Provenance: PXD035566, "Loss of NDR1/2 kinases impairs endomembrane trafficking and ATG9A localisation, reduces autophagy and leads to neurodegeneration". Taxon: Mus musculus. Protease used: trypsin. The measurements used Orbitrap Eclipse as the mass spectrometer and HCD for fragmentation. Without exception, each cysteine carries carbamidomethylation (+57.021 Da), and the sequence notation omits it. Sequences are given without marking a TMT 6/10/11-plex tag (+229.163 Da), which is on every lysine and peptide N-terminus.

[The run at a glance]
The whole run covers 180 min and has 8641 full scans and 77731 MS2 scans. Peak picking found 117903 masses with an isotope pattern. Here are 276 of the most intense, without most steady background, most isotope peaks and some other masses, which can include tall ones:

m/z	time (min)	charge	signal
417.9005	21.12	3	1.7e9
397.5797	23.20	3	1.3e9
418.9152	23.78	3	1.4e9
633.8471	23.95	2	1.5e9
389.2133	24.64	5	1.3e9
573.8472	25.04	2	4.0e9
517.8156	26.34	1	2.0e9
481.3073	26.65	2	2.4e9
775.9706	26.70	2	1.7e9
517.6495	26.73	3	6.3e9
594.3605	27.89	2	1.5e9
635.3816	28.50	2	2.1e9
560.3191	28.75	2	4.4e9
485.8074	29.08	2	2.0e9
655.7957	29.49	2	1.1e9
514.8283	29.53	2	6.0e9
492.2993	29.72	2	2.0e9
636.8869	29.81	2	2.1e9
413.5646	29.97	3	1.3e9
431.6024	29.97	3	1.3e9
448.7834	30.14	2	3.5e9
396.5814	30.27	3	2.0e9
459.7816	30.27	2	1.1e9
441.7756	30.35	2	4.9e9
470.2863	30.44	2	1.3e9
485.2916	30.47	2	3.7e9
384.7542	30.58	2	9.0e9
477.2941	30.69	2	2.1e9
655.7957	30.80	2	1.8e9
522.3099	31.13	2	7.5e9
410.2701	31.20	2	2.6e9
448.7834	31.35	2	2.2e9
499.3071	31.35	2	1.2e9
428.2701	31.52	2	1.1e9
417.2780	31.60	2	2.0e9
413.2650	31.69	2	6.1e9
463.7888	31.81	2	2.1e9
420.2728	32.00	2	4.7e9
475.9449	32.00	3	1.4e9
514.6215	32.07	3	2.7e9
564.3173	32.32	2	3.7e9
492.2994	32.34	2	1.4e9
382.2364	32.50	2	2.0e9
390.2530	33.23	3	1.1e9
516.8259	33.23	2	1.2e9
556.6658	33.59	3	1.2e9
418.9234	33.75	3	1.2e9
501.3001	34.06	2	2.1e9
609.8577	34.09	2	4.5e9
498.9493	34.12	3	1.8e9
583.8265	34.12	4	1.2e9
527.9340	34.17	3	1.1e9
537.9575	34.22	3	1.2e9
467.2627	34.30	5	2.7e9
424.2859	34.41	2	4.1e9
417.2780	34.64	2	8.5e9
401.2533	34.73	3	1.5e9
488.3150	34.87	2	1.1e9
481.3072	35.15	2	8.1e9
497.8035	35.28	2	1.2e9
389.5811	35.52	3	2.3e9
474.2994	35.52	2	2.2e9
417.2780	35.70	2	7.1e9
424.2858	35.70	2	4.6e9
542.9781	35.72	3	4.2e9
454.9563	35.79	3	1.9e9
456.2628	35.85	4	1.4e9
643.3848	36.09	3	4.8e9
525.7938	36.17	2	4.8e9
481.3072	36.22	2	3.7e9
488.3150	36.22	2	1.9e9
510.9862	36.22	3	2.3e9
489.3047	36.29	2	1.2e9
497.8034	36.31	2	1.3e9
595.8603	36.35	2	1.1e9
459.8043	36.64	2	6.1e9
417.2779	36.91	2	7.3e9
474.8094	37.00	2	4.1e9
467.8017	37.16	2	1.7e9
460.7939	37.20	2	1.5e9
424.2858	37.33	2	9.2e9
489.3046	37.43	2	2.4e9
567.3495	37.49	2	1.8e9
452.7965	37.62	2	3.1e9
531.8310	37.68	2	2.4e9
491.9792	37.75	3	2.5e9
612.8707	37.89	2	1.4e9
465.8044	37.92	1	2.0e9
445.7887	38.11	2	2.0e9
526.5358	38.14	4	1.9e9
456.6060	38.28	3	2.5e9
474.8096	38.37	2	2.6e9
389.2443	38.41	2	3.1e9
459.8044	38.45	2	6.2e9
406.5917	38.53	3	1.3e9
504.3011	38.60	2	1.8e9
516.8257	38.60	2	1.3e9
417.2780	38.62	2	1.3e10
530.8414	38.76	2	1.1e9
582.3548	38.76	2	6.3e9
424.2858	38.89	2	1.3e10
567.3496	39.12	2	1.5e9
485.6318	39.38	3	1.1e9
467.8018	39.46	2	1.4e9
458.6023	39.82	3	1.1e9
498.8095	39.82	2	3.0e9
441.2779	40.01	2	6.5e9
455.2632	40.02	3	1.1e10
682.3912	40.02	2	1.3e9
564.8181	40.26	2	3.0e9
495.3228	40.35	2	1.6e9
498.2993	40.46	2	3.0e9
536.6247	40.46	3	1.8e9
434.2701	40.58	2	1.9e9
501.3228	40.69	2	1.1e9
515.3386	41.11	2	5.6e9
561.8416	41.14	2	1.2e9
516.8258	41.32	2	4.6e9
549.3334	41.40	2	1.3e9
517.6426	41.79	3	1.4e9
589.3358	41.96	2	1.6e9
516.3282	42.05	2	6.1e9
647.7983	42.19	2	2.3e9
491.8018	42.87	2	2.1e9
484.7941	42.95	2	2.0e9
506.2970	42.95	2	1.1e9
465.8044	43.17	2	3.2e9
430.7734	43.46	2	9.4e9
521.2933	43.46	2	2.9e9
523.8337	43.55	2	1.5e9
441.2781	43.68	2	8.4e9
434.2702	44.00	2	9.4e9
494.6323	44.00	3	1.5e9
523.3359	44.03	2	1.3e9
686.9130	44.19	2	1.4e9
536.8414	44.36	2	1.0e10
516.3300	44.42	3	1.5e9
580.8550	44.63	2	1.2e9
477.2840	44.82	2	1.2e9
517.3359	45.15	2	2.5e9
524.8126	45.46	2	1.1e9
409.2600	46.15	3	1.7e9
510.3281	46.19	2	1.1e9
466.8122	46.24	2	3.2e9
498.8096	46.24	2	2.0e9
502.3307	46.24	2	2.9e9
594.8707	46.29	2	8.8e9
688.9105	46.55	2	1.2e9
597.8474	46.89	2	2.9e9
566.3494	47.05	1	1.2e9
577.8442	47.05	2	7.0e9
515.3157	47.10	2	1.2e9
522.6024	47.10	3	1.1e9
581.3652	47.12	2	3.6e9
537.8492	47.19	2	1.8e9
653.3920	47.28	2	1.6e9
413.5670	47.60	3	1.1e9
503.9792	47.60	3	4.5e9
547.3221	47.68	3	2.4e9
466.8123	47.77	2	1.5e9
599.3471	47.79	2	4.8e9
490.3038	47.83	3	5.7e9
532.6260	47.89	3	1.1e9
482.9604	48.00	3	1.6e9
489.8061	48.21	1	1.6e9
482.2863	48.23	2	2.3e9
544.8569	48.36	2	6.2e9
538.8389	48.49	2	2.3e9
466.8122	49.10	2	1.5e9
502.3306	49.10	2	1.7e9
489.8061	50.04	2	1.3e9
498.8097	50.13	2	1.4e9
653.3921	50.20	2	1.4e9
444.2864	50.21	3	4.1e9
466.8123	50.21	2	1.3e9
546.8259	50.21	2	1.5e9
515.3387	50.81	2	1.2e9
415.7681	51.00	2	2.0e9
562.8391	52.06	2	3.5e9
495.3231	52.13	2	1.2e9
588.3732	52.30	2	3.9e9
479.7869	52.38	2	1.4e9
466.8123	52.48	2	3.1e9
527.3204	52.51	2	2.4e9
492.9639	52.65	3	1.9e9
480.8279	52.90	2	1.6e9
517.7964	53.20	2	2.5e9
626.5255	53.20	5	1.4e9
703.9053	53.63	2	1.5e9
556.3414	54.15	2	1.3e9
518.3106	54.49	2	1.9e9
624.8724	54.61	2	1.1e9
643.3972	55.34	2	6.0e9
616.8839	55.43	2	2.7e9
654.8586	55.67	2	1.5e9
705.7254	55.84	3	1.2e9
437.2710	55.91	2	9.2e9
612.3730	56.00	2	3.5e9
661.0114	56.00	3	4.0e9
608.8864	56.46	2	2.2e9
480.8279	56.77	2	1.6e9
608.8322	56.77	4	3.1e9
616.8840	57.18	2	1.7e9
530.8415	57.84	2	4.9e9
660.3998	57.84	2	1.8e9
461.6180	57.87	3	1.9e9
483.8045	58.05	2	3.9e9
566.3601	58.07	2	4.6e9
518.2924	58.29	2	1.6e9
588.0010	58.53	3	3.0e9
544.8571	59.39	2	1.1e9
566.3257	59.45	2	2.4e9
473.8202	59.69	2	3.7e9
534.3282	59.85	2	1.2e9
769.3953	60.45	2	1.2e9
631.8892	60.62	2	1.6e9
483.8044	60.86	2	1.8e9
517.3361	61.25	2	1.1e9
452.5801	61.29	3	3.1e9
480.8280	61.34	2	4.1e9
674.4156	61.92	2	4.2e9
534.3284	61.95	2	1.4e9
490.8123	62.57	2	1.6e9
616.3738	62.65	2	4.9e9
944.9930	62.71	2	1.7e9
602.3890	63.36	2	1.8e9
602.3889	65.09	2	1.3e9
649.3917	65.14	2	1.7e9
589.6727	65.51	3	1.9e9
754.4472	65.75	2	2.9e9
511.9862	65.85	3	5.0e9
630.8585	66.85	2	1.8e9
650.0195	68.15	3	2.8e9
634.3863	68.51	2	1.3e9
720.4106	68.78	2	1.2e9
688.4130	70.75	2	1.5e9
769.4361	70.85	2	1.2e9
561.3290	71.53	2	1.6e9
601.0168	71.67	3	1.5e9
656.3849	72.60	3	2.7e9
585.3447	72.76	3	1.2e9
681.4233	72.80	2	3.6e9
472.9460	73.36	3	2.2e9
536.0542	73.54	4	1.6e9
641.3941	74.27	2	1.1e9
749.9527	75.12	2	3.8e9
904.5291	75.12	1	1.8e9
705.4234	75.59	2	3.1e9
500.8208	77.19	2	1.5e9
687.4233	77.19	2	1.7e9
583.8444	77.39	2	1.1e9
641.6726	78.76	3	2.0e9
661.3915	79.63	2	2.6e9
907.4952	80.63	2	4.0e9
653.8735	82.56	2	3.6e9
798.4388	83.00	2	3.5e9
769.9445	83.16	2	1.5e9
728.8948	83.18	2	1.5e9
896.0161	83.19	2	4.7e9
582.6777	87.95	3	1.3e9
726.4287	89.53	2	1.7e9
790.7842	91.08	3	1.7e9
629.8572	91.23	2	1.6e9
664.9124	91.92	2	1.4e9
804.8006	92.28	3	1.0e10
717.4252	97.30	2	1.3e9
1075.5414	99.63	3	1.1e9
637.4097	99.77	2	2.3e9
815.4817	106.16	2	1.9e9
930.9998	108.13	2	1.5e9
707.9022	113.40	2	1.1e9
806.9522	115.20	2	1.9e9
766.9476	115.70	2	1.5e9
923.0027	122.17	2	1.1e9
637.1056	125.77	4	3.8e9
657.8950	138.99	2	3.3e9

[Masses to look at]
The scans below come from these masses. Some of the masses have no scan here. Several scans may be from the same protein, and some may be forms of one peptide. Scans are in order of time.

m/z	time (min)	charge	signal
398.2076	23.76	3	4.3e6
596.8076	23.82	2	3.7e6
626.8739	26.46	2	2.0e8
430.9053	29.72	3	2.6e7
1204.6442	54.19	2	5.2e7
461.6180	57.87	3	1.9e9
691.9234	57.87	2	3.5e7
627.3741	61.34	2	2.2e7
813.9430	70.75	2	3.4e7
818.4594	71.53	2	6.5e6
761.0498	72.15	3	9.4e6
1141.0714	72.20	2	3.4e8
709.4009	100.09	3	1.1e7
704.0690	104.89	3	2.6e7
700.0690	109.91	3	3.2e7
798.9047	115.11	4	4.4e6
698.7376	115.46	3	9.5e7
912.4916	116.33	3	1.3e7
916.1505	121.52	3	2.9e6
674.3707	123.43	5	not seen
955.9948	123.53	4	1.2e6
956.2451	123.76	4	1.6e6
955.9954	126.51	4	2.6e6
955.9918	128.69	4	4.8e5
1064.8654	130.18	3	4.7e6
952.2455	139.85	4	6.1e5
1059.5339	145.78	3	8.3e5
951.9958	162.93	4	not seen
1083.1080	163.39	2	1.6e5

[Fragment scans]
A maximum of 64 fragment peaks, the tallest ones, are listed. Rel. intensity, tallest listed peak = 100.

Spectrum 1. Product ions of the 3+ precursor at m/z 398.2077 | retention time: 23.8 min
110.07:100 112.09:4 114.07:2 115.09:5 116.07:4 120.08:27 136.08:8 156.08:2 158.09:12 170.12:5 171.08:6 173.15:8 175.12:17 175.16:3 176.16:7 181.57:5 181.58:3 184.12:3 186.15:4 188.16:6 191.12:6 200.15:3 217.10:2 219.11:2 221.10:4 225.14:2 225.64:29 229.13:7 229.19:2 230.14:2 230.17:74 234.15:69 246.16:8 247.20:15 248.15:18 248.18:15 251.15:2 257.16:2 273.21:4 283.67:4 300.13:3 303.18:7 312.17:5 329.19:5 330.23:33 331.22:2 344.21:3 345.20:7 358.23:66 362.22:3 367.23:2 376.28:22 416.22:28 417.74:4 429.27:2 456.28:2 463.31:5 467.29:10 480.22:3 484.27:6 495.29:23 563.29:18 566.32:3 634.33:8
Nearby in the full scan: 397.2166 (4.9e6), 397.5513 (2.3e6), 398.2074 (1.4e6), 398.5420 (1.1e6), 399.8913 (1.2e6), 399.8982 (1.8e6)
Peptide: QHAFSM[+15.9949]AR (0.98)
Protein: Synapsin-1 (Syn1, O88935)
Identified fragments: imm. H = 110.07; imm. R-NH3 = 112.09; imm. F = 120.08; y1-NH3 = 158.09; y1 = 175.12; internal AF-CO = 191.12; internal AF = 219.11; y2-NH3 = 229.13; whole tag = 230.17; y2 = 246.16; b2^2 = 248.15; b3^2 = 283.67; y3-CH4SO = 329.19; a1 = 330.23; b1 = 358.23; y4-CH4SO = 416.22; a2 = 467.29; y4 = 480.22; b2 = 495.29; y5-CH4SO = 563.29; b3 = 566.32; y6-CH4SO = 634.33

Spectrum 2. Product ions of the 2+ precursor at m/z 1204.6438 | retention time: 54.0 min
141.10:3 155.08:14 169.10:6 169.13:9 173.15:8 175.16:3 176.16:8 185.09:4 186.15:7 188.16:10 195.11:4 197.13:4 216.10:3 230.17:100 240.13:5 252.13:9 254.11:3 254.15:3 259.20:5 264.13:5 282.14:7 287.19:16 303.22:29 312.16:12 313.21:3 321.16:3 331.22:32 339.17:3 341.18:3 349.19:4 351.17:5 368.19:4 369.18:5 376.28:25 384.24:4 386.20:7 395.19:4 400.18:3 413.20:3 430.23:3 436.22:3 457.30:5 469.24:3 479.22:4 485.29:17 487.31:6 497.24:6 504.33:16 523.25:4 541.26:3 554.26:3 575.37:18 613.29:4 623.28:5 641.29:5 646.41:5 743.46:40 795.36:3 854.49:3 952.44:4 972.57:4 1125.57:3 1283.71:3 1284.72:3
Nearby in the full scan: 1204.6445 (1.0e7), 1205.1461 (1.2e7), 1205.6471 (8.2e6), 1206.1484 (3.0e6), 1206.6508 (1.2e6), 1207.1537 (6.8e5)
Peptide: TPGPPSSQGSPVDTQPAAQK (0.90)
Protein: Synaptojanin-1 (Synj1, Q8CHC4)
Identified fragments: whole tag = 230.17; internal PAA = 240.13; internal PGP = 252.13; internal PPS-H2O = 264.13; internal PPS = 282.14; a1 = 303.22; internal PVD = 312.16; b1 = 331.22; internal GPPS = 339.17; internal GSPV = 341.18; internal PGPP = 349.19; internal QPAA = 368.19; internal PPSS = 369.18; y1 = 376.28; internal PSSQ = 400.18; internal PVDT = 413.20; internal PGPPS = 436.22; a3 = 457.30; b3 = 485.29; y2-NH3 = 487.31; internal PPSSQ = 497.24; y2 = 504.33; internal PGPPSS = 523.25; internal PVDTQ = 541.26; internal PPSSQG = 554.26; y3 = 575.37; y4 = 646.41; y5 = 743.46; y6-NH3 = 854.49; y7 = 972.57; b10 = 1125.57; y10 = 1283.71; y10 M+1 = 1284.72

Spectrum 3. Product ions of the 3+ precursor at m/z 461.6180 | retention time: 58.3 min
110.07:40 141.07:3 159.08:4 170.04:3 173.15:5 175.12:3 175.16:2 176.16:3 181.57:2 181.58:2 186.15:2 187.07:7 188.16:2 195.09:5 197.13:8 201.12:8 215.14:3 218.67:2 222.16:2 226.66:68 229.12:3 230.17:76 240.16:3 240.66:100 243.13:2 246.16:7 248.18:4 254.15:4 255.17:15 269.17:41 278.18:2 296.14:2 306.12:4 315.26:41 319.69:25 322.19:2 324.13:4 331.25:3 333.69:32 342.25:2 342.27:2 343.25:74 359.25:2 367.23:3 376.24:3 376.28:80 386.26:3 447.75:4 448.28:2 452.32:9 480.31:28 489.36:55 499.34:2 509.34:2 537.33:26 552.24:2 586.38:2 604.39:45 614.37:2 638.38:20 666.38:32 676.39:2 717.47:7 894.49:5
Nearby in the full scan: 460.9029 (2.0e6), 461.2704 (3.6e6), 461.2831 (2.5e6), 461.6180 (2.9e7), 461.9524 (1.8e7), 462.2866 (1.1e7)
Peptide: IHGEIDIK (0.99)
Protein: Synapsin-1 (Syn1, O88935)
Identified fragments: imm. H = 110.07; internal GE-CO = 159.08; internal GE = 187.07; internal HG = 195.09; internal ID-CO = 201.12; internal EI-CO = 215.14; internal ID = 229.12; whole tag = 230.17; b2^2 = 240.66; internal EI = 243.13; b3^2 = 269.17; internal HGE-H2O = 306.12; a1 = 315.26; internal HGE = 324.13; b4^2 = 333.69; b1 = 343.25; y1-NH3 = 359.25; y1 = 376.28; b6^2 = 447.75; a2 = 452.32; b2 = 480.31; y2 = 489.36; a3 = 509.34; b3 = 537.33; y3-H2O = 586.38; y3 = 604.39; a4 = 638.38; b4 = 666.38; y4 = 717.47; b6 = 894.49

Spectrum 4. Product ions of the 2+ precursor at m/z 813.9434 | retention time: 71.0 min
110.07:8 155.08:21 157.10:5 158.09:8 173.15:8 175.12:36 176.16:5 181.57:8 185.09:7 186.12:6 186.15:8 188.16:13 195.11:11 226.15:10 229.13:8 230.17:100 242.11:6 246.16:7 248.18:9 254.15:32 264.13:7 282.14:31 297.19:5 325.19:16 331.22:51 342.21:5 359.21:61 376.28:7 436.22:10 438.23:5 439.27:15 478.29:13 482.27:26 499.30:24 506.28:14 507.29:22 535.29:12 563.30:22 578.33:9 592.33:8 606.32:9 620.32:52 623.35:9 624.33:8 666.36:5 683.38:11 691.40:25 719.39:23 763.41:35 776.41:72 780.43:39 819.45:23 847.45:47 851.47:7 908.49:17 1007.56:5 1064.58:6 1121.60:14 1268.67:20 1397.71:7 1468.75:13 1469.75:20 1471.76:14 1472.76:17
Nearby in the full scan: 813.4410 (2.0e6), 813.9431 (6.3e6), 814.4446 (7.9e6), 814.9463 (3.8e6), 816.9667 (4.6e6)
Peptide: EFGGVGAPPSPGVAR (0.99)
Protein: Synaptojanin-1 (Synj1, Q8CHC4)
Identified fragments: internal PG = 155.08; internal GV = 157.10; y1-NH3 = 158.09; y1 = 175.12; internal PS = 185.09; internal PP = 195.11; y2-NH3 = 229.13; whole tag = 230.17; internal SPG = 242.11; y2 = 246.16; internal PGV = 254.15; internal PPS-H2O = 264.13; internal PPS = 282.14; internal VGAP = 325.19; a1 = 331.22; b1 = 359.21; internal PPSPG = 436.22; internal PSPGV = 438.23; a2 = 478.29; y5-NH3 = 482.27; y5 = 499.30; b2 = 506.28; internal PPSPGV = 535.29; b3 = 563.30; a4 = 592.33; b4 = 620.32; y7-NH3 = 666.36; y7 = 683.38; a5 = 691.40; b5 = 719.39; y8-NH3 = 763.41; b6 = 776.41; y8 = 780.43; a7 = 819.45; b7 = 847.45; y9 = 851.47; y10 = 908.49; y11 = 1007.56; y12 = 1064.58; y13 = 1121.60; y14 = 1268.67

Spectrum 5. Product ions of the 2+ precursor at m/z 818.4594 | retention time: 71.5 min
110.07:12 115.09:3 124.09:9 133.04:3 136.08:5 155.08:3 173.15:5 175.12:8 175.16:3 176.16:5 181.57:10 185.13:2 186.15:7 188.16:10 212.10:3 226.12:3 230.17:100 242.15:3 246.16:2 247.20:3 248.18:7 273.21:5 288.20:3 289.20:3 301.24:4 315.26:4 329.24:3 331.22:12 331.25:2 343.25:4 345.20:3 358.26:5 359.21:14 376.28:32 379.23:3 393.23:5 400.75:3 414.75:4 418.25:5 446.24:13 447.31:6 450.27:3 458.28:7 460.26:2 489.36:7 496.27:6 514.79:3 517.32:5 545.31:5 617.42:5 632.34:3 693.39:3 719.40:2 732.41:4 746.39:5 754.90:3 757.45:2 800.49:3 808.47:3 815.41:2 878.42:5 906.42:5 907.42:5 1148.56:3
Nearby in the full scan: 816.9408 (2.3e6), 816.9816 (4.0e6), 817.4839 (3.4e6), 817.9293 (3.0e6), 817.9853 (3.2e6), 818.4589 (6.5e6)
Peptide: ESVSNCIQLK (0.99)
Protein: Malignant T-cell-amplified sequence 2 (Mcts2, Q9CQ21)
Identified fragments: imm. C(cam) = 133.04; whole tag = 230.17; a1 = 331.22; y1-H2O = 358.26; b1 = 359.21; y1 = 376.28; a2 = 418.25; b2 = 446.24; y2 = 489.36; a3 = 517.32; b3 = 545.31; y3 = 617.42; b4 = 632.34; b5 = 746.39; a6 = 878.42; b6 = 906.42; b6 M+1 = 907.42

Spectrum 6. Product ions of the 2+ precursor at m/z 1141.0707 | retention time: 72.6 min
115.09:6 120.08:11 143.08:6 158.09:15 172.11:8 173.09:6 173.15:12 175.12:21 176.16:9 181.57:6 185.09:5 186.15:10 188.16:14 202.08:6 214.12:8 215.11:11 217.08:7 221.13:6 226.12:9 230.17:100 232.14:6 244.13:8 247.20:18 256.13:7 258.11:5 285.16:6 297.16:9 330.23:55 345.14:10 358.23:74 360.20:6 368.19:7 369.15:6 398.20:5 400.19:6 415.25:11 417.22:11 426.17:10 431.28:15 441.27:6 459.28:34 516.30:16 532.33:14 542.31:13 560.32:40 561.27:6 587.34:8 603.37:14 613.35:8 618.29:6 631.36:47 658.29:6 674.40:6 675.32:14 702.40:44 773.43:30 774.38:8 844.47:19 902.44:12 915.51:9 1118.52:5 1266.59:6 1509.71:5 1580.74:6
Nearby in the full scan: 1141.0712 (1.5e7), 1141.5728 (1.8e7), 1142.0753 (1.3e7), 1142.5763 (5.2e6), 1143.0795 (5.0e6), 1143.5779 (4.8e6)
Peptide: QTTAAAAATFSEQVGGGSGGAGR (0.99)
Protein: Synapsin-1 (Syn1, O88935)
Identified fragments: internal AA-CO = 115.09; imm. F = 120.08; internal AA = 143.08; y1-NH3 = 158.09; internal TA = 173.09; y1 = 175.12; internal GGS = 202.08; internal AAA = 214.12; y2-NH3 = 215.11; internal SE = 217.08; internal TAA-H2O = 226.12; whole tag = 230.17; y2 = 232.14; internal TAA = 244.13; internal EQ = 258.11; internal QVG = 285.16; a1 = 330.23; internal SEQ = 345.14; b1 = 358.23; y4 = 360.20; y5-NH3 = 400.19; y5 = 417.22; a2 = 431.28; b2-H2O = 441.27; b2 = 459.28; a3 = 532.33; b3-H2O = 542.31; b3 = 560.32; y7 = 561.27; a4 = 603.37; b4-H2O = 613.35; y8 = 618.29; b4 = 631.36; y9-NH3 = 658.29; a5 = 674.40; y9 = 675.32; b5 = 702.40; b6 = 773.43; y10 = 774.38; b7 = 844.47; y11 = 902.44; b8 = 915.51; y13 = 1118.52

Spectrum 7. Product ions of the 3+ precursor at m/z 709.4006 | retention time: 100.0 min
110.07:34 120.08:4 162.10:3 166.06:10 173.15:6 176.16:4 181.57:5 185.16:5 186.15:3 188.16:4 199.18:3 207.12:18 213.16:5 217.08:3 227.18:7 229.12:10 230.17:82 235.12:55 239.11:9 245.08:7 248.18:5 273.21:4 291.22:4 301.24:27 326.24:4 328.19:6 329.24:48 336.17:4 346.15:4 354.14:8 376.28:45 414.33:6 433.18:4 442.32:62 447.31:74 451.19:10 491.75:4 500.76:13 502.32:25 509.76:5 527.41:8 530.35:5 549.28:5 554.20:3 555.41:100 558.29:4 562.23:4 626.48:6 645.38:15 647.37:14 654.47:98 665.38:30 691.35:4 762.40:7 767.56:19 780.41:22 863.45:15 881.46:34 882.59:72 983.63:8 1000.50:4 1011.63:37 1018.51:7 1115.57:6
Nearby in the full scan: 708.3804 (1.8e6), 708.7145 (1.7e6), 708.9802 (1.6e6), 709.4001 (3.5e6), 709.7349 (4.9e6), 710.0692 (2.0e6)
Peptide: VLLVIDEPHTDW[+31.9898]AK (0.90)
Protein: Synapsin-1 (Syn1, O88935)
Identified fragments: imm. H = 110.07; internal LV-CO = 185.16; internal LL-CO = 199.18; internal PH-CO = 207.12; internal LV = 213.16; internal TD = 217.08; internal LL = 227.18; internal ID = 229.12; whole tag = 230.17; internal PH = 235.12; internal HT = 239.11; internal DE = 245.08; a1 = 301.24; internal LLV = 326.24; internal VID = 328.19; b1 = 329.24; internal PHT = 336.17; internal HTD = 354.14; y1 = 376.28; a2 = 414.33; b2 = 442.32; y2 = 447.31; internal PHTD = 451.19; y6-H2O^2 = 500.76; y6^2 = 509.76; a3 = 527.41; y7-H2O^2 = 549.28; b3 = 555.41; y7^2 = 558.29; a4 = 626.48; y3-H2O = 647.37; b4 = 654.47; y3 = 665.38; y4-H2O = 762.40; b5 = 767.56; y4 = 780.41; y5-H2O = 863.45; y5 = 881.46; b6 = 882.59; a7 = 983.63; y6-H2O = 1000.50; b7 = 1011.63; y6 = 1018.51; y7 = 1115.57

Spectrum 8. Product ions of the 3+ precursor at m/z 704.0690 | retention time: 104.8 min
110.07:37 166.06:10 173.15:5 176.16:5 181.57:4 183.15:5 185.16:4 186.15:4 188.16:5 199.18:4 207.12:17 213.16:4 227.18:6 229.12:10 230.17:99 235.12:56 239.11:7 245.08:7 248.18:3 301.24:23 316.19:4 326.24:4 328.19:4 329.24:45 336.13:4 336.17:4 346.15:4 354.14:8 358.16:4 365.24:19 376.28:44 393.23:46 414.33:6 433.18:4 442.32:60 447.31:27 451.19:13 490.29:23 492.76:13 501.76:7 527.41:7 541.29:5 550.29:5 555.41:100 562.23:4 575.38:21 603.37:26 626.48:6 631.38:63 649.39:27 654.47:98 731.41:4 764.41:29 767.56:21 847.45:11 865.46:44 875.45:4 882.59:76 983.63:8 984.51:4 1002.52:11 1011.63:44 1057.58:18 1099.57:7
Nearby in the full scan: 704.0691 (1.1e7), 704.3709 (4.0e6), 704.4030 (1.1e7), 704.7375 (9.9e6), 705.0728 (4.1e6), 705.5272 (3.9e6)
Against scan 7, the neutral mass is about 15.99 Da lighter. Recurring here: scan 7's b2, b3, b4, b5, b6, b7, y1 and y2. Shifted by that mass, divided by the ion's charge: that scan's y3 to 649.39, y4 to 764.41, y5 to 865.46, y6 to 1002.52, y6^2 to 501.76.
Peptide: VLLVIDEPHTDW[+15.9949]AK (0.90)
Protein: Synapsin-1 (Syn1, O88935)
Identified fragments: imm. H = 110.07; internal LV-CO = 185.16; internal LL-CO = 199.18; internal PH-CO = 207.12; internal LV = 213.16; internal LL = 227.18; internal ID = 229.12; whole tag = 230.17; internal PH = 235.12; internal HT = 239.11; internal DE = 245.08; a1 = 301.24; internal LLV = 326.24; internal VID = 328.19; b1 = 329.24; internal HTD-H2O = 336.13; internal PHT = 336.17; internal HTD = 354.14; internal IDE = 358.16; y1 = 376.28; a2 = 414.33; b2 = 442.32; y2 = 447.31; internal PHTD = 451.19; y6-H2O^2 = 492.76; y6^2 = 501.76; a3 = 527.41; y7-H2O^2 = 541.29; y7^2 = 550.29; b3 = 555.41; a4 = 626.48; y3-H2O = 631.38; y3 = 649.39; b4 = 654.47; b11^2 = 731.41; y4 = 764.41; b5 = 767.56; y5-H2O = 847.45; y5 = 865.46; b6 = 882.59; a7 = 983.63; y6-H2O = 984.51; y6 = 1002.52; b7 = 1011.63; y7 = 1099.57

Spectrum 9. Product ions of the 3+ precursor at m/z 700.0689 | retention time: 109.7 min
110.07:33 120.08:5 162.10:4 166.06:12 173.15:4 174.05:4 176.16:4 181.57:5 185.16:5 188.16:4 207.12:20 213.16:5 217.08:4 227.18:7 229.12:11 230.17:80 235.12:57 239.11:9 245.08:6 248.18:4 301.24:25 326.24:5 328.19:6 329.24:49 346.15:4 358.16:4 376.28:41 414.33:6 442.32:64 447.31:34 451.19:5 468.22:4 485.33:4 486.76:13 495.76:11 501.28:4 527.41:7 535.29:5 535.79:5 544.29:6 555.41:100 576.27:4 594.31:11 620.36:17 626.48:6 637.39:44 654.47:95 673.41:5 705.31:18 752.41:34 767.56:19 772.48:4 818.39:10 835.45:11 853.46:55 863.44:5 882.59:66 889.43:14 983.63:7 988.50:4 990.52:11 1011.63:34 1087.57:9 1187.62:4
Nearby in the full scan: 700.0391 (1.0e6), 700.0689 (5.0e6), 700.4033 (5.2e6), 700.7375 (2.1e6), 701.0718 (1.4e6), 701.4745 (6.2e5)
Relative to scan 8, this peptide measures about 12.00 Da lighter. The peaks in common include that scan's b2, b3, b4, b5, b6, b7, y1 and y2. Moved by the same mass, divided by the ion's charge: that scan's y3 to 637.39, y4 to 752.41, y5 to 853.46, y6 to 990.52, y6^2 to 495.76.
Peptide: VLLVIDEPHTDW[+3.9949]AK (0.90)
Protein: Synapsin-1 (Syn1, O88935)
Identified fragments: imm. H = 110.07; internal LV-CO = 185.16; internal PH-CO = 207.12; internal LV = 213.16; internal TD = 217.08; internal LL = 227.18; internal ID = 229.12; whole tag = 230.17; internal PH = 235.12; internal HT = 239.11; internal DE = 245.08; a1 = 301.24; internal LLV = 326.24; internal VID = 328.19; b1 = 329.24; internal IDE = 358.16; y1 = 376.28; a2 = 414.33; b2 = 442.32; y2 = 447.31; internal PHTD = 451.19; y6-H2O^2 = 486.76; y6^2 = 495.76; a3 = 527.41; y7-H2O^2 = 535.29; y7-H2O^2 M+1 = 535.79; y7^2 = 544.29; b3 = 555.41; y3-NH3 = 620.36; a4 = 626.48; y3 = 637.39; b4 = 654.47; y4 = 752.41; b5 = 767.56; y5-H2O = 835.45; y5 = 853.46; b6 = 882.59; a7 = 983.63; y6 = 990.52; b7 = 1011.63; y7 = 1087.57

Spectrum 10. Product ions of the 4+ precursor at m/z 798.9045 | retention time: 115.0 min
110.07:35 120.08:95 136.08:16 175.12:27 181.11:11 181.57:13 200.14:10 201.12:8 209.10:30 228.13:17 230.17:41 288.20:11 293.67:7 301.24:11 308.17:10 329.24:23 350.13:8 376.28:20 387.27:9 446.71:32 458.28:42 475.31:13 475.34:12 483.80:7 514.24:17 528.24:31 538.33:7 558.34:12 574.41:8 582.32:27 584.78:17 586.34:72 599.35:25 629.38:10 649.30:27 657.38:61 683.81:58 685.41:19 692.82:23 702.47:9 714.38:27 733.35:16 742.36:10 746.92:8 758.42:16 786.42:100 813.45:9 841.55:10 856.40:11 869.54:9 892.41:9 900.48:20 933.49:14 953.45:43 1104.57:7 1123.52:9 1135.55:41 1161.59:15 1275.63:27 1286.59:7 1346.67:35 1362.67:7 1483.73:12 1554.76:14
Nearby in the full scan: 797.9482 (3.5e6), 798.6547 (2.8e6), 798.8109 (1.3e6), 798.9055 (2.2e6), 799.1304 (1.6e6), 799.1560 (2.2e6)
Peptide: VEQAEFSDLNLVAHANGGFSVDM[+15.9949]EVLR (0.90)
Protein: Synapsin-1 (Syn1, O88935)
Identified fragments: imm. H = 110.07; imm. F = 120.08; y1 = 175.12; internal AH-CO = 181.11; internal LN-CO = 200.14; internal AH = 209.10; internal LN = 228.13; whole tag = 230.17; y2 = 288.20; a1 = 301.24; internal VAH = 308.17; b1 = 329.24; internal FSD = 350.13; y3 = 387.27; b2 = 458.28; a3 = 558.34; y10^2 = 584.78; b3 = 586.34; y5-CH4SO = 599.35; a4 = 629.38; b4 = 657.38; y6-CH4SO = 714.38; a5 = 758.42; b5 = 786.42; y7-CH4SO = 813.45; y8-CH4SO = 900.48; b6 = 933.49; y10-CH4SO = 1104.57; b8 = 1135.55; y11-CH4SO = 1161.59; y12-CH4SO = 1275.63; y13-CH4SO = 1346.67; b10 = 1362.67; y14-CH4SO = 1483.73; y15-CH4SO = 1554.76

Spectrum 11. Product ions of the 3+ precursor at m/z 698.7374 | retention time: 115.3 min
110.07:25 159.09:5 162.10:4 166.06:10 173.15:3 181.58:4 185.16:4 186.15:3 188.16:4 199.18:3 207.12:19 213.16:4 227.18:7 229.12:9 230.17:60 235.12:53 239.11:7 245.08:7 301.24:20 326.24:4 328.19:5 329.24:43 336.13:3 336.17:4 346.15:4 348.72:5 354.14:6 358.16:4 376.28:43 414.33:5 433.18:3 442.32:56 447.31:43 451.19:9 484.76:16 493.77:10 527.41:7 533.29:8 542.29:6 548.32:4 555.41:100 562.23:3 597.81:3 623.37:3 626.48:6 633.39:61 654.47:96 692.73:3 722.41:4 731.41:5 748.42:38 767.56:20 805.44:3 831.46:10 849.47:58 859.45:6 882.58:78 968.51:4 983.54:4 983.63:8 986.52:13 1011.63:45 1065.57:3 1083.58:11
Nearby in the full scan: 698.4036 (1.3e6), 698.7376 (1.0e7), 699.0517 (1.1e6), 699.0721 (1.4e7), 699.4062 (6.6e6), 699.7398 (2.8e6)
Relative to scan 9, the neutral mass is about 3.99 Da lighter. Shared peaks include scan 9's b2, b3, b4, b5, b6, b7, y1 and y2. Moved by the same mass, divided by the ion's charge: that scan's y3 to 633.39, y4 to 748.42, y5 to 849.47, y6 to 986.52, y6^2 to 493.77.
Peptide: VLLVIDEPHTDWAK (0.99)
Protein: Synapsin-1 (Syn1, O88935)
Identified fragments: imm. H = 110.07; imm. W = 159.09; internal LV-CO = 185.16; internal LL-CO = 199.18; internal PH-CO = 207.12; internal LV = 213.16; internal LL = 227.18; internal ID = 229.12; whole tag = 230.17; internal PH = 235.12; internal HT = 239.11; internal DE = 245.08; a1 = 301.24; internal LLV = 326.24; internal VID = 328.19; b1 = 329.24; internal HTD-H2O = 336.13; internal PHT = 336.17; internal HTD = 354.14; internal IDE = 358.16; y1 = 376.28; a2 = 414.33; b2 = 442.32; y2 = 447.31; internal PHTD = 451.19; y6-H2O^2 = 484.76; y6^2 = 493.77; a3 = 527.41; y7-H2O^2 = 533.29; y7^2 = 542.29; b3 = 555.41; y8-H2O^2 = 597.81; b9^2 = 623.37; a4 = 626.48; y3 = 633.39; b4 = 654.47; parent-H2O^3 = 692.73; b11-H2O^2 = 722.41; b11^2 = 731.41; y4 = 748.42; b5 = 767.56; y5-H2O = 831.46; y5 = 849.47; b6 = 882.58; y6-H2O = 968.51; a7 = 983.63; y6 = 986.52; b7 = 1011.63; y7-H2O = 1065.57; y7 = 1083.58

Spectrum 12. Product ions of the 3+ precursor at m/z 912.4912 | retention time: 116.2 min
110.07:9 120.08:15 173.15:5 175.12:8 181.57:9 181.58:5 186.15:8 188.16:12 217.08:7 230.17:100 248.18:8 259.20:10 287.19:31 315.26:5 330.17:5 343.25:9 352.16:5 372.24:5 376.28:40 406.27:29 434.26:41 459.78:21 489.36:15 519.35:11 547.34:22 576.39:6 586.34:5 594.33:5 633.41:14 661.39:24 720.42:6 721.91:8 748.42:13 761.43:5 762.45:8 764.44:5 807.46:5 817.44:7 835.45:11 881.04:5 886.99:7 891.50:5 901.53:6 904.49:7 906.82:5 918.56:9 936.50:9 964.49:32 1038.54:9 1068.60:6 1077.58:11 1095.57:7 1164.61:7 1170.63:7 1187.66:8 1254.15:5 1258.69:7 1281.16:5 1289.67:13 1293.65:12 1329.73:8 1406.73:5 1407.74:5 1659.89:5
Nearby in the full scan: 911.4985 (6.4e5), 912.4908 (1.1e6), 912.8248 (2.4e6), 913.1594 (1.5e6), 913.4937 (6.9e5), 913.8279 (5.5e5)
Peptide: GFLNSSELSELAAGPDREGSLK (0.99)
Protein: Elongation factor Ts, mitochondrial (Tsfm, Q9CZR8)
Identified fragments: imm. F = 120.08; internal SE = 217.08; whole tag = 230.17; a1 = 259.20; b1 = 287.19; internal SEL = 330.17; y1 = 376.28; a2 = 406.27; b2 = 434.26; y6^2 = 459.78; y2 = 489.36; a3 = 519.35; b3 = 547.34; y3 = 576.39; y9^2 = 594.33; y4 = 633.41; b4 = 661.39; a5 = 720.42; y12^2 = 721.91; b5 = 748.42; y5 = 762.45; a6 = 807.46; b6-H2O = 817.44; b6 = 835.45; y6-NH3 = 901.53; parent-NH3^3 = 906.82; y6 = 918.56; a7 = 936.50; b7 = 964.49; b8 = 1077.58; b9 = 1164.61; y9-NH3 = 1170.63; y9 = 1187.66; y10 = 1258.69; b10 = 1293.65; y11 = 1329.73; b11 = 1406.73; b11 M+1 = 1407.74

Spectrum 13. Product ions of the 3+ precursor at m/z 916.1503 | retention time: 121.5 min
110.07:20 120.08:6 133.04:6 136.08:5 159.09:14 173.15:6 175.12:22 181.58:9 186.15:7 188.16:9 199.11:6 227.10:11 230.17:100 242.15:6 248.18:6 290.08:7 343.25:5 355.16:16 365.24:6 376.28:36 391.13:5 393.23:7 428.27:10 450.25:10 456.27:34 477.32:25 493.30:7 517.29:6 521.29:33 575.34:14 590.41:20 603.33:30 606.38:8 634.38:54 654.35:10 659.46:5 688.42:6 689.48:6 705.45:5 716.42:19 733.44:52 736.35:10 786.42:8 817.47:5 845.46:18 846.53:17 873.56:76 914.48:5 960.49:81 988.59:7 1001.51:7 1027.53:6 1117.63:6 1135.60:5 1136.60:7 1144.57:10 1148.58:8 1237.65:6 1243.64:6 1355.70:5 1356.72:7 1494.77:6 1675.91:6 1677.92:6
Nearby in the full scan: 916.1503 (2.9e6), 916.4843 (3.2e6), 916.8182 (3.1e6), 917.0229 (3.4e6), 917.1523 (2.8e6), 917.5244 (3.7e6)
Peptide: YGALVICETPEQIANLEEVGRR (0.90)
Protein: Elongation factor Ts, mitochondrial (Tsfm, Q9CZR8)
Identified fragments: imm. C(cam) = 133.04; imm. Y = 136.08; y1 = 175.12; whole tag = 230.17; internal GAL = 242.15; internal PEQ = 355.16; a1 = 365.24; internal CET = 391.13; b1 = 393.23; b2 = 450.25; a3 = 493.30; b3 = 521.29; a4 = 606.38; b4 = 634.38; a5 = 705.45; b5 = 733.44; b6 = 846.53; b8 = 1135.60; b8 M+1 = 1136.60
Likely co-fragmented peptide: PEFLEDPSVLTK, charge 2, m/z 917.02; its peaks: y1 = 376.28; b2 = 456.27; y2 = 477.32; y3 = 590.41; b3 = 603.33; y4 = 689.48; b4 = 716.42; b5 = 845.46; y6 = 873.56; b6 = 960.49; y7 = 988.59; y8 = 1117.63; b8 = 1144.57; b9 = 1243.64; b10 = 1356.72

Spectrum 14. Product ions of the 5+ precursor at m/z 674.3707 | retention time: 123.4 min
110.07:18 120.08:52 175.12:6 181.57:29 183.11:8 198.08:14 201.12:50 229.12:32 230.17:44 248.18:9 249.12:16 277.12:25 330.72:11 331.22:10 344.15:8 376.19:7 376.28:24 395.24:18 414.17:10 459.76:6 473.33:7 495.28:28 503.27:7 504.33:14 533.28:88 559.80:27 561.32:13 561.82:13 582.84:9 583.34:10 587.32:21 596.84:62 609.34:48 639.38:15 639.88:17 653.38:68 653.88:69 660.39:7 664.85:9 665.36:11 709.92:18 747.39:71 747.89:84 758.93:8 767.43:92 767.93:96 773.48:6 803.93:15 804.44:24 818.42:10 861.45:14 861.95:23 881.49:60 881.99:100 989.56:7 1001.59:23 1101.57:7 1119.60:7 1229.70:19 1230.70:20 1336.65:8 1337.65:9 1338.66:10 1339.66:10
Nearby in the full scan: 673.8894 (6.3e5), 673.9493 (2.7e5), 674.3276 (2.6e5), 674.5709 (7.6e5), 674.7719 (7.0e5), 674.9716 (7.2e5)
Peptide: TSDHRPVVALIDIDIFEVEAEERQK (0.99)
Protein: Synaptojanin-1 (Synj1, Q8CHC4)
Identified fragments: imm. H = 110.07; imm. F = 120.08; internal ID-CO = 201.12; internal ID = 229.12; whole tag = 230.17; internal FE-CO = 249.12; internal FE = 277.12; y3^2 = 330.72; b1 = 331.22; internal DID = 344.15; internal DIF = 376.19; y1 = 376.28; y4^2 = 395.24; y5^2 = 459.76; y6^2 = 495.28; b7-NH3^2 = 503.27; y2 = 504.33; b3 = 533.28; y7^2 = 559.80; b8^2 = 561.32; b8^2 M+1 = 561.82; b9^2 = 596.84; y8^2 = 609.34; b10^2 = 653.38; b10^2 M+1 = 653.88; y9-H2O^2 = 664.85; y9-H2O^2 M+1 = 665.36; b11^2 = 709.92; y10^2 = 747.39; y10^2 M+1 = 747.89; b12^2 = 767.43; b12^2 M+1 = 767.93; y11^2 = 803.93; y11^2 M+1 = 804.44; y12^2 = 861.45; y12^2 M+1 = 861.95; b14^2 = 881.49; b14^2 M+1 = 881.99; y6 = 989.56; y7-NH3 = 1101.57

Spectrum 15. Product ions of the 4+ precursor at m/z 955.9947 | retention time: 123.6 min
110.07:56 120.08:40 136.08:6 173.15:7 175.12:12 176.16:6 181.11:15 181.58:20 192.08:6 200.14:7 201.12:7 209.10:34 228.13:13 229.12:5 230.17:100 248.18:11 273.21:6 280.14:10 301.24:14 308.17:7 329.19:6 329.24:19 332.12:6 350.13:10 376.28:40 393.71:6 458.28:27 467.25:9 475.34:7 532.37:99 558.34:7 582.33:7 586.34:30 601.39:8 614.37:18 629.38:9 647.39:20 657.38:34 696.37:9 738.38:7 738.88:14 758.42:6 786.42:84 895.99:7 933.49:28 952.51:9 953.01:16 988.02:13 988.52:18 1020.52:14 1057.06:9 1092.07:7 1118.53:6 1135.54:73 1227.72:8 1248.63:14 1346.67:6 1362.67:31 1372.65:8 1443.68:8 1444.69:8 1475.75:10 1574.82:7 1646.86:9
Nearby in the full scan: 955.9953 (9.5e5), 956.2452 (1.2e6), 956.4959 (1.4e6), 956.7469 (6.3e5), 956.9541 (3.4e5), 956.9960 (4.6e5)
Compared with scan 10, this peptide measures about 628.36 Da heavier. The peaks in common include that scan's b1, b2, b3, b4, b5, b6, b8 and b10.
Peptide: VEQAEFSDLNLVAHANGGFSVDM[+15.9949]EVLRN[+0.9840]GVK (0.95)
Protein: Synapsin-1 (Syn1, O88935)
Identified fragments: imm. H = 110.07; imm. F = 120.08; internal AH-CO = 181.11; internal LN-CO = 200.14; internal DL-CO = 201.12; internal AH = 209.10; internal LN = 228.13; internal DL = 229.12; whole tag = 230.17; internal AHA = 280.14; a1 = 301.24; internal VAH = 308.17; b1 = 329.24; internal FSD-H2O = 332.12; internal FSD = 350.13; y1 = 376.28; b2 = 458.28; y2 = 475.34; y3 = 532.37; a3 = 558.34; b3 = 586.34; y4-H2O = 629.38; y4 = 647.39; b4 = 657.38; a5 = 758.42; b5 = 786.42; b6 = 933.49; b7 = 1020.52; b8 = 1135.54; y9-CH4SO = 1227.72; b9 = 1248.63; b10 = 1362.67; b25-NH3^2 = 1444.69; b11 = 1475.75; b12 = 1574.82

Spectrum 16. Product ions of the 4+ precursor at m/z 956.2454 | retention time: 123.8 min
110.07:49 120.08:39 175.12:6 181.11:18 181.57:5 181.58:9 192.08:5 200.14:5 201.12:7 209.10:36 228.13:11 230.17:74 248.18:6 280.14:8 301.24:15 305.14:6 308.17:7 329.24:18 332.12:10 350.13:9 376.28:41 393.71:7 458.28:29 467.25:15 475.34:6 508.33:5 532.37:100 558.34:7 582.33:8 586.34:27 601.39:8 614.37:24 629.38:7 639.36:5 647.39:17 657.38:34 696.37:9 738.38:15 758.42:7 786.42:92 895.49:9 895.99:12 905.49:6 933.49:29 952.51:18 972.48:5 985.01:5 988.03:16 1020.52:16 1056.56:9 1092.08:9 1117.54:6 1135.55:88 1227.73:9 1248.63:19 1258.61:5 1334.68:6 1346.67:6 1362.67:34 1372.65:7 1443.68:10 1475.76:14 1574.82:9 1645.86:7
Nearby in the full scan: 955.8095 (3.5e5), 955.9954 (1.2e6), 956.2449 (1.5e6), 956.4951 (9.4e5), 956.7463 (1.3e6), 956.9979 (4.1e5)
Peptide: VEQAEFSDLNLVAHANGGFSVDM[+15.9949]EVLRN[+0.9840]GVK via the M+1 peak (0.90)
Protein: Synapsin-1 (Syn1, O88935)
Identified fragments: imm. H = 110.07; imm. F = 120.08; internal AH-CO = 181.11; internal LN-CO = 200.14; internal AH = 209.10; internal LN = 228.13; whole tag = 230.17; internal AHA = 280.14; a1 = 301.24; internal VAH = 308.17; b1 = 329.24; internal FSD-H2O = 332.12; internal FSD = 350.13; y1 = 376.28; b2 = 458.28; y2 = 475.34; y7^2 = 508.33; y3 = 532.37; a3 = 558.34; b3 = 586.34; y4-H2O = 629.38; y4 = 647.39; b4 = 657.38; a5 = 758.42; b5 = 786.42; a6 = 905.49; b6 = 933.49; b7 = 1020.52; b8-H2O = 1117.54; b8 = 1135.55; y9-CH4SO = 1227.73; b9 = 1248.63; a10 = 1334.68; b10 = 1362.67; b11 = 1475.76; b12 = 1574.82; b13 = 1645.86

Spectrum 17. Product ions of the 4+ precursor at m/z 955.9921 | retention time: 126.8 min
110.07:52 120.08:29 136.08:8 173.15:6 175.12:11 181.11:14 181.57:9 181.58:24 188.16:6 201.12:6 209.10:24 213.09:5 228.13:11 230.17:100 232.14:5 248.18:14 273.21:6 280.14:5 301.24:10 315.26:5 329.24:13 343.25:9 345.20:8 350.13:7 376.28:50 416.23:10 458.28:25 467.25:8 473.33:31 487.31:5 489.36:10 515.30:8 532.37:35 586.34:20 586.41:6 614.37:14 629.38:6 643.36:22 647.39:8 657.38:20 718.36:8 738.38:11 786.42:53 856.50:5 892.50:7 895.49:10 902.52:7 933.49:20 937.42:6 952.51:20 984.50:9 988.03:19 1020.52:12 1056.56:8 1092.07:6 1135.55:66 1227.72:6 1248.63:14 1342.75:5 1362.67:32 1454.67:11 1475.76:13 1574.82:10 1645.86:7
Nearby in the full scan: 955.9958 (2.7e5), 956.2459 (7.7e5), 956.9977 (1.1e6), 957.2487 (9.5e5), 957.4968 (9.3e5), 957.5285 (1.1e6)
The same precursor as scan 15, but 3 min later. Shared peaks include scan 15's b8, b9, b10, b11, b12, y1, y3 and y4.
Peptide: VEQAEFSDLNLVAHANGGFSVDM[+15.9949]EVLRN[+0.9840]GVK (0.95)
Protein: Synapsin-1 (Syn1, O88935)
Identified fragments: imm. H = 110.07; imm. F = 120.08; internal AH-CO = 181.11; internal AH = 209.10; internal LN = 228.13; whole tag = 230.17; internal AHA = 280.14; a1 = 301.24; b1 = 329.24; internal FSD = 350.13; y1 = 376.28; b2 = 458.28; y3 = 532.37; b3 = 586.34; y4-H2O = 629.38; y4 = 647.39; b4 = 657.38; b5 = 786.42; b6 = 933.49; b16^2 = 984.50; b7 = 1020.52; b8 = 1135.55; y9-CH4SO = 1227.72; b9 = 1248.63; y10-CH4SO = 1342.75; b10 = 1362.67; b11 = 1475.76; b12 = 1574.82; b13 = 1645.86

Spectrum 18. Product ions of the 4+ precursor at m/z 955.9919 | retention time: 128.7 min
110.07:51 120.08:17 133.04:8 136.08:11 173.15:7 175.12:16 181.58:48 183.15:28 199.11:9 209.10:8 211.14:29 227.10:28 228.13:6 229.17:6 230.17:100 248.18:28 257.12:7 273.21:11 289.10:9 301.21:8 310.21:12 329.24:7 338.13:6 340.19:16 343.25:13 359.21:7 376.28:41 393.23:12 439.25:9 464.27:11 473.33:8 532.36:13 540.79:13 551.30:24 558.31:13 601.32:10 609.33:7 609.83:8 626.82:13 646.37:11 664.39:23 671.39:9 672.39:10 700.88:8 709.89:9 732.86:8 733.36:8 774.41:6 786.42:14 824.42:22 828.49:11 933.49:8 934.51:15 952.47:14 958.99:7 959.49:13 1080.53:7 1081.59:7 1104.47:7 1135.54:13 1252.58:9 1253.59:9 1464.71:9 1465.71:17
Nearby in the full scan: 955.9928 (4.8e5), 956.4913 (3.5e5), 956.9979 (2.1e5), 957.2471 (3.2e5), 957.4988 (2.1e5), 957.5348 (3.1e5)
Same precursor as scan 17, but 2 min later. Recurring here: scan 17's b1, b5, b6, b8, y1 and y3.
Peptide: VEQAEFSDLNLVAHANGGFSVDM[+15.9949]EVLRN[+0.9840]GVK (0.55); or none of these (0.45)
Protein: Synapsin-1 (Syn1, O88935), if the peptide is right
Identified fragments: imm. H = 110.07; imm. F = 120.08; whole tag = 230.17; b1 = 329.24; y1 = 376.28; y3 = 532.36; y9^2 = 646.37; b5 = 786.42; b6 = 933.49; b8 = 1135.54

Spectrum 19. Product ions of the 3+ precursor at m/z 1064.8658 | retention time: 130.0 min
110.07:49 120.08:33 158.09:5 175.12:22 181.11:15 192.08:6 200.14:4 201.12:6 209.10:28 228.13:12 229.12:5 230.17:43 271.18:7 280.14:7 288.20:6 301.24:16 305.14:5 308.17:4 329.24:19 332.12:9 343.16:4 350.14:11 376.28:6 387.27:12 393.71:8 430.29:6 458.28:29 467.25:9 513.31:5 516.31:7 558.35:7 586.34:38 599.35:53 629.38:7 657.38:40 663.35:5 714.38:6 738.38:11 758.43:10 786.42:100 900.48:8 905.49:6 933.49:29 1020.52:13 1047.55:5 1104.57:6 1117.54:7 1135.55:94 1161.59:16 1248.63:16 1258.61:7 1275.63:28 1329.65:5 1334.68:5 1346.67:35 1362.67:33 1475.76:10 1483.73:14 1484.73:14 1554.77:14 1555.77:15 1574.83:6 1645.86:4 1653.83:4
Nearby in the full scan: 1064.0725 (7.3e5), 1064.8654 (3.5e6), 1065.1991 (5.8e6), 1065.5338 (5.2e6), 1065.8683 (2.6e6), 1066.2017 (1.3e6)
The same neutral mass as scan 10, at another charge, but 15 min later. Shared peaks include that scan's b4, b5, b6, b8, b10, y1, y2 and y3.
Peptide: VEQAEFSDLNLVAHANGGFSVDM[+15.9949]EVLR (0.99)
Protein: Synapsin-1 (Syn1, O88935)
Identified fragments: imm. H = 110.07; imm. F = 120.08; y1-NH3 = 158.09; y1 = 175.12; internal AH-CO = 181.11; internal LN-CO = 200.14; internal DL-CO = 201.12; internal AH = 209.10; internal LN = 228.13; internal DL = 229.12; whole tag = 230.17; y2-NH3 = 271.18; internal AHA = 280.14; y2 = 288.20; a1 = 301.24; internal VAH = 308.17; b1 = 329.24; internal FSD-H2O = 332.12; internal DLN = 343.16; internal FSD = 350.14; y3 = 387.27; a2 = 430.29; b2 = 458.28; y4 = 516.31; a3 = 558.35; b3 = 586.34; y5-CH4SO = 599.35; a4 = 629.38; b4 = 657.38; y5 = 663.35; y6-CH4SO = 714.38; a5 = 758.43; b5 = 786.42; y8-CH4SO = 900.48; a6 = 905.49; b6 = 933.49; b7 = 1020.52; y9-CH4SO = 1047.55; y10-CH4SO = 1104.57; b8-H2O = 1117.54; b8 = 1135.55; y11-CH4SO = 1161.59; b9 = 1248.63; y12-CH4SO = 1275.63; a10 = 1334.68; y13-CH4SO = 1346.67; b10 = 1362.67; b11 = 1475.76; y14-CH4SO = 1483.73; y14-CH4SO M+1 = 1484.73; y15-CH4SO = 1554.77; y15-CH4SO M+1 = 1555.77; b12 = 1574.83; b13 = 1645.86; y16-CH4SO = 1653.83

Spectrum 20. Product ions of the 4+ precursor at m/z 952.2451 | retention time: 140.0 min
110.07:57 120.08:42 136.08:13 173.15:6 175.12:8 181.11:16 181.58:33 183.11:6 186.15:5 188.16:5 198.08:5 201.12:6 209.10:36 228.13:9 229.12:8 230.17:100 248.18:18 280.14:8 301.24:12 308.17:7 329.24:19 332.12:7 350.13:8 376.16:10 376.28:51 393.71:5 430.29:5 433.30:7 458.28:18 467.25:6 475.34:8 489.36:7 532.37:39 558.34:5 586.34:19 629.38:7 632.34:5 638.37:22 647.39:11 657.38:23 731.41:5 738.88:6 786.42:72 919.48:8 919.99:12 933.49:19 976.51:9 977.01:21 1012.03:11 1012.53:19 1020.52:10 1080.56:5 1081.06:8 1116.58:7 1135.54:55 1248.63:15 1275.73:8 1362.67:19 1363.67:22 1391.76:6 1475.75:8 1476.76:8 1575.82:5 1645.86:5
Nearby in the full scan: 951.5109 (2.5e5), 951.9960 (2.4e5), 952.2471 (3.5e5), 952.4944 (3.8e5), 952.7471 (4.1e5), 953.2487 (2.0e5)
Peptide: VEQAEFSDLNLVAHANGGFSVDMEVLRN[+0.9840]GVK via the M+1 peak (0.90)
Protein: Synapsin-1 (Syn1, O88935)
Identified fragments: imm. H = 110.07; imm. F = 120.08; internal AH-CO = 181.11; internal DL-CO = 201.12; internal AH = 209.10; internal LN = 228.13; internal DL = 229.12; whole tag = 230.17; internal AHA = 280.14; a1 = 301.24; internal VAH = 308.17; b1 = 329.24; internal FSD-H2O = 332.12; internal FSD = 350.13; internal NGGF = 376.16; y1 = 376.28; a2 = 430.29; b2 = 458.28; y2 = 475.34; y3 = 532.37; a3 = 558.34; b3 = 586.34; y4-H2O = 629.38; y9^2 = 638.37; y4 = 647.39; b4 = 657.38; b5 = 786.42; y15^2 = 919.48; y15^2 M+1 = 919.99; b6 = 933.49; y16^2 = 976.51; y16^2 M+1 = 977.01; y17^2 = 1012.03; y17^2 M+1 = 1012.53; b7 = 1020.52; y18^2 = 1080.56; y18^2 M+1 = 1081.06; y29^3 = 1116.58; b8 = 1135.54; b9 = 1248.63; y9 = 1275.73; b10 = 1362.67; b10 M+1 = 1363.67; b11 = 1475.75; b11 M+1 = 1476.76; b13 = 1645.86

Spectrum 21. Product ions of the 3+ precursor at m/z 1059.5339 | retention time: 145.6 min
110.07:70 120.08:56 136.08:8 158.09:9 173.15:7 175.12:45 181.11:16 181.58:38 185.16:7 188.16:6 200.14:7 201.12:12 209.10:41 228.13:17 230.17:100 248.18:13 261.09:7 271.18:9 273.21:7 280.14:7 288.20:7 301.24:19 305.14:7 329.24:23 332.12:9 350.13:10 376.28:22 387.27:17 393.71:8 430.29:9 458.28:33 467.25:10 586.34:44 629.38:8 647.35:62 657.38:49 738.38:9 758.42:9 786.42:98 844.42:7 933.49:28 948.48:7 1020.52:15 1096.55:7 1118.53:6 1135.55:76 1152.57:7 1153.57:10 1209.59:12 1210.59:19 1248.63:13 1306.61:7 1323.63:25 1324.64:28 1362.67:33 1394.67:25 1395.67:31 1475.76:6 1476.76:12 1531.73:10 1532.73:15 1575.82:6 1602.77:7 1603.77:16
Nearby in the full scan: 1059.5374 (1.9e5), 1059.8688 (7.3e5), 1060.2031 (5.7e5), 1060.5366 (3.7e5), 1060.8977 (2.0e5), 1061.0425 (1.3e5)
Relative to scan 19, the neutral mass is about 16.00 Da lighter. Recurring here: that scan's b7, b8, b9, b10, b11, y1, y2 and y3. Moved by the same mass: that scan's y5 to 647.35.
Peptide: VEQAEFSDLNLVAHANGGFSVDMEVLR (0.99)
Protein: Synapsin-1 (Syn1, O88935)
Identified fragments: imm. H = 110.07; imm. F = 120.08; y1-NH3 = 158.09; y1 = 175.12; internal AH-CO = 181.11; internal LN-CO = 200.14; internal AH = 209.10; internal LN = 228.13; whole tag = 230.17; internal ME = 261.09; y2-NH3 = 271.18; internal AHA = 280.14; y2 = 288.20; a1 = 301.24; b1 = 329.24; internal FSD-H2O = 332.12; internal FSD = 350.13; y3 = 387.27; a2 = 430.29; b2 = 458.28; b3 = 586.34; a4 = 629.38; y5 = 647.35; b4 = 657.38; a5 = 758.42; b5 = 786.42; y7-NH3 = 844.42; b6 = 933.49; y8 = 948.48; b7 = 1020.52; b8 = 1135.55; y10 = 1152.57; y10 M+1 = 1153.57; y11 = 1209.59; b9 = 1248.63; y12-NH3 = 1306.61; y12 = 1323.63; y12 M+1 = 1324.64; b10 = 1362.67; y13 = 1394.67; b24^2 = 1395.67; b11 = 1475.76; y14 = 1531.73; y14 M+1 = 1532.73; y15 = 1602.77

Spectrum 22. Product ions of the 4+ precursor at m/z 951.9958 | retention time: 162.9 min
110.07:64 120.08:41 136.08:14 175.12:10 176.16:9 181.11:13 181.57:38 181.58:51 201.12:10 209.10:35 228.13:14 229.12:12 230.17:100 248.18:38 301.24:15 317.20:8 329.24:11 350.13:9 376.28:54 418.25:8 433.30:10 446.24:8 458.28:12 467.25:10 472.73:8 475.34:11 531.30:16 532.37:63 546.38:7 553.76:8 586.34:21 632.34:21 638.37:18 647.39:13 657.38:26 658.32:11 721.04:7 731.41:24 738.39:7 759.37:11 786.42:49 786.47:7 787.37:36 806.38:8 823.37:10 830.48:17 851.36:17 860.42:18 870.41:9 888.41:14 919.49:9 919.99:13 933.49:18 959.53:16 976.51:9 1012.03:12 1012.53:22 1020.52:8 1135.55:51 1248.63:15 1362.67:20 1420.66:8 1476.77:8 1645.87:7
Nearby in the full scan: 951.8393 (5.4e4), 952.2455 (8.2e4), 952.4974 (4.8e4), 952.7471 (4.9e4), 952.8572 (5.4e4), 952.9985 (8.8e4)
Compared with scan 17, this peptide measures about 15.99 Da lighter. Shared peaks include scan 17's b7, b8, b9, b10, b13, y1, y3 and y4.
Peptide: VEQAEFSDLNLVAHANGGFSVDMEVLRN[+0.9840]GVK (0.99)
Protein: Synapsin-1 (Syn1, O88935)
Identified fragments: imm. H = 110.07; imm. F = 120.08; internal AH-CO = 181.11; internal DL-CO = 201.12; internal AH = 209.10; internal LN = 228.13; internal DL = 229.12; whole tag = 230.17; a1 = 301.24; b1 = 329.24; internal FSD = 350.13; y1 = 376.28; b2 = 458.28; y2 = 475.34; y3 = 532.37; b3 = 586.34; y9^2 = 638.37; y4 = 647.39; b4 = 657.38; b5 = 786.42; y5-NH3 = 786.47; y15^2 = 919.49; y15^2 M+1 = 919.99; b6 = 933.49; y16^2 = 976.51; y17^2 = 1012.03; y17^2 M+1 = 1012.53; b7 = 1020.52; b8 = 1135.55; b9 = 1248.63; b10 = 1362.67; b13 = 1645.87

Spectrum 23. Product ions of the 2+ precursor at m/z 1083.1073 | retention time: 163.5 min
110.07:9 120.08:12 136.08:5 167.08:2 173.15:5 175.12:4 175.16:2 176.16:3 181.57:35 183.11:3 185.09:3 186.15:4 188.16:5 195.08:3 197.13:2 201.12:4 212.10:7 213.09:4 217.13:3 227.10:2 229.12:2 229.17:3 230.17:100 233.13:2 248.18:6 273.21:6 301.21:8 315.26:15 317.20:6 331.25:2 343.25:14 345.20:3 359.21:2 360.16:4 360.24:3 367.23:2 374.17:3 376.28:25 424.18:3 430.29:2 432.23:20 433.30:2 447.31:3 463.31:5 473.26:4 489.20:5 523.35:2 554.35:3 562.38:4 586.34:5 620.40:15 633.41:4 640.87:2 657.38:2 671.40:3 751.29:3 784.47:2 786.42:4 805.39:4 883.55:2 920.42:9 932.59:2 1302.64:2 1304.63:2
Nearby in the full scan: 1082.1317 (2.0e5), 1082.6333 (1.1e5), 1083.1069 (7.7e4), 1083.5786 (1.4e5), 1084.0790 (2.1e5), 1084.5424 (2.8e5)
Peptide: SDPFEDLSLSVLAVSK (0.99)
Protein: Synaptojanin-1 (Synj1, Q8CHC4)
Identified fragments: imm. F = 120.08; whole tag = 230.17; b1 = 317.20; internal DPF = 360.16; internal PFE = 374.17; y1 = 376.28; b2 = 432.23; y2 = 463.31; internal DPFE = 489.20; y8^2 = 523.35; y3 = 562.38; y4 = 633.41; b5 = 805.39; b6 = 920.42; y7 = 932.59; b10-H2O = 1302.64

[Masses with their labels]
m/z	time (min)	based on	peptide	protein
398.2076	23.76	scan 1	QHAFSM[+15.9949]AR	Syn1
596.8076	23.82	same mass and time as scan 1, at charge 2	QHAFSM[+15.9949]AR	Syn1
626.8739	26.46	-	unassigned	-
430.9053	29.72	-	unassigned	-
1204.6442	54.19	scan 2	TPGPPSSQGSPVDTQPAAQK	Synj1
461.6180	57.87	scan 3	IHGEIDIK	Syn1
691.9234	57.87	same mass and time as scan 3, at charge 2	IHGEIDIK	Syn1
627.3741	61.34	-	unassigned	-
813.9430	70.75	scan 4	EFGGVGAPPSPGVAR	Synj1
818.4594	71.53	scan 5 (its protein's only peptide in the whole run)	ESVSNCIQLK	Mcts2 (rests on one peptide)
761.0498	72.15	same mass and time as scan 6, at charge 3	QTTAAAAATFSEQVGGGSGGAGR	Syn1
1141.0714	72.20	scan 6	QTTAAAAATFSEQVGGGSGGAGR	Syn1
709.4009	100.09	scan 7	VLLVIDEPHTDW[+31.9898]AK	Syn1
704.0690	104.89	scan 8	VLLVIDEPHTDW[+15.9949]AK	Syn1
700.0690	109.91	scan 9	VLLVIDEPHTDW[+3.9949]AK	Syn1
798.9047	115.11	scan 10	VEQAEFSDLNLVAHANGGFSVDM[+15.9949]EVLR	Syn1
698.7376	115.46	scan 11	VLLVIDEPHTDWAK	Syn1
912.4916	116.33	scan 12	GFLNSSELSELAAGPDREGSLK	Tsfm
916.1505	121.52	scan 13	YGALVICETPEQIANLEEVGRR	Tsfm
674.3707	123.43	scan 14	TSDHRPVVALIDIDIFEVEAEERQK	Synj1
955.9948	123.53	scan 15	VEQAEFSDLNLVAHANGGFSVDM[+15.9949]EVLRN[+0.9840]GVK	Syn1
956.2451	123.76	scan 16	VEQAEFSDLNLVAHANGGFSVDM[+15.9949]EVLRN[+0.9840]GVK via the M+1 peak	Syn1
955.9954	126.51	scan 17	VEQAEFSDLNLVAHANGGFSVDM[+15.9949]EVLRN[+0.9840]GVK	Syn1
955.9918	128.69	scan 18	VEQAEFSDLNLVAHANGGFSVDM[+15.9949]EVLRN[+0.9840]GVK (uncertain)	Syn1, if the peptide is right
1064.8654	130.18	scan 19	VEQAEFSDLNLVAHANGGFSVDM[+15.9949]EVLR	Syn1
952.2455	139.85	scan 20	VEQAEFSDLNLVAHANGGFSVDMEVLRN[+0.9840]GVK via the M+1 peak	Syn1
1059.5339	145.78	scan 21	VEQAEFSDLNLVAHANGGFSVDMEVLR	Syn1
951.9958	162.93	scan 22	VEQAEFSDLNLVAHANGGFSVDMEVLRN[+0.9840]GVK	Syn1
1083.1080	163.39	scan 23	SDPFEDLSLSVLAVSK	Synj1

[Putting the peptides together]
- Scans 1, 3, 6, 7, 8, 9, 10, 11, 15, 16, 17, 19, 20, 21 and 22: 6 peptides of Synapsin-1 (Syn1, O88935). These scans cover residues 86-108, 115-128, 135-173 and 187-194 of its 706 residues. Scan 18 may belong here too.
- Scans 2, 4, 14 and 23: 4 peptides of Synaptojanin-1 (Synj1, Q8CHC4). These scans cover residues 856-880, 1075-1094, 1138-1152 and 1327-1342 of its 1574 residues.
- Scans 12 and 13: 2 peptides of Elongation factor Ts, mitochondrial (Tsfm, Q9CZR8). These scans cover residues 161-182 and 233-254 of its 324 residues.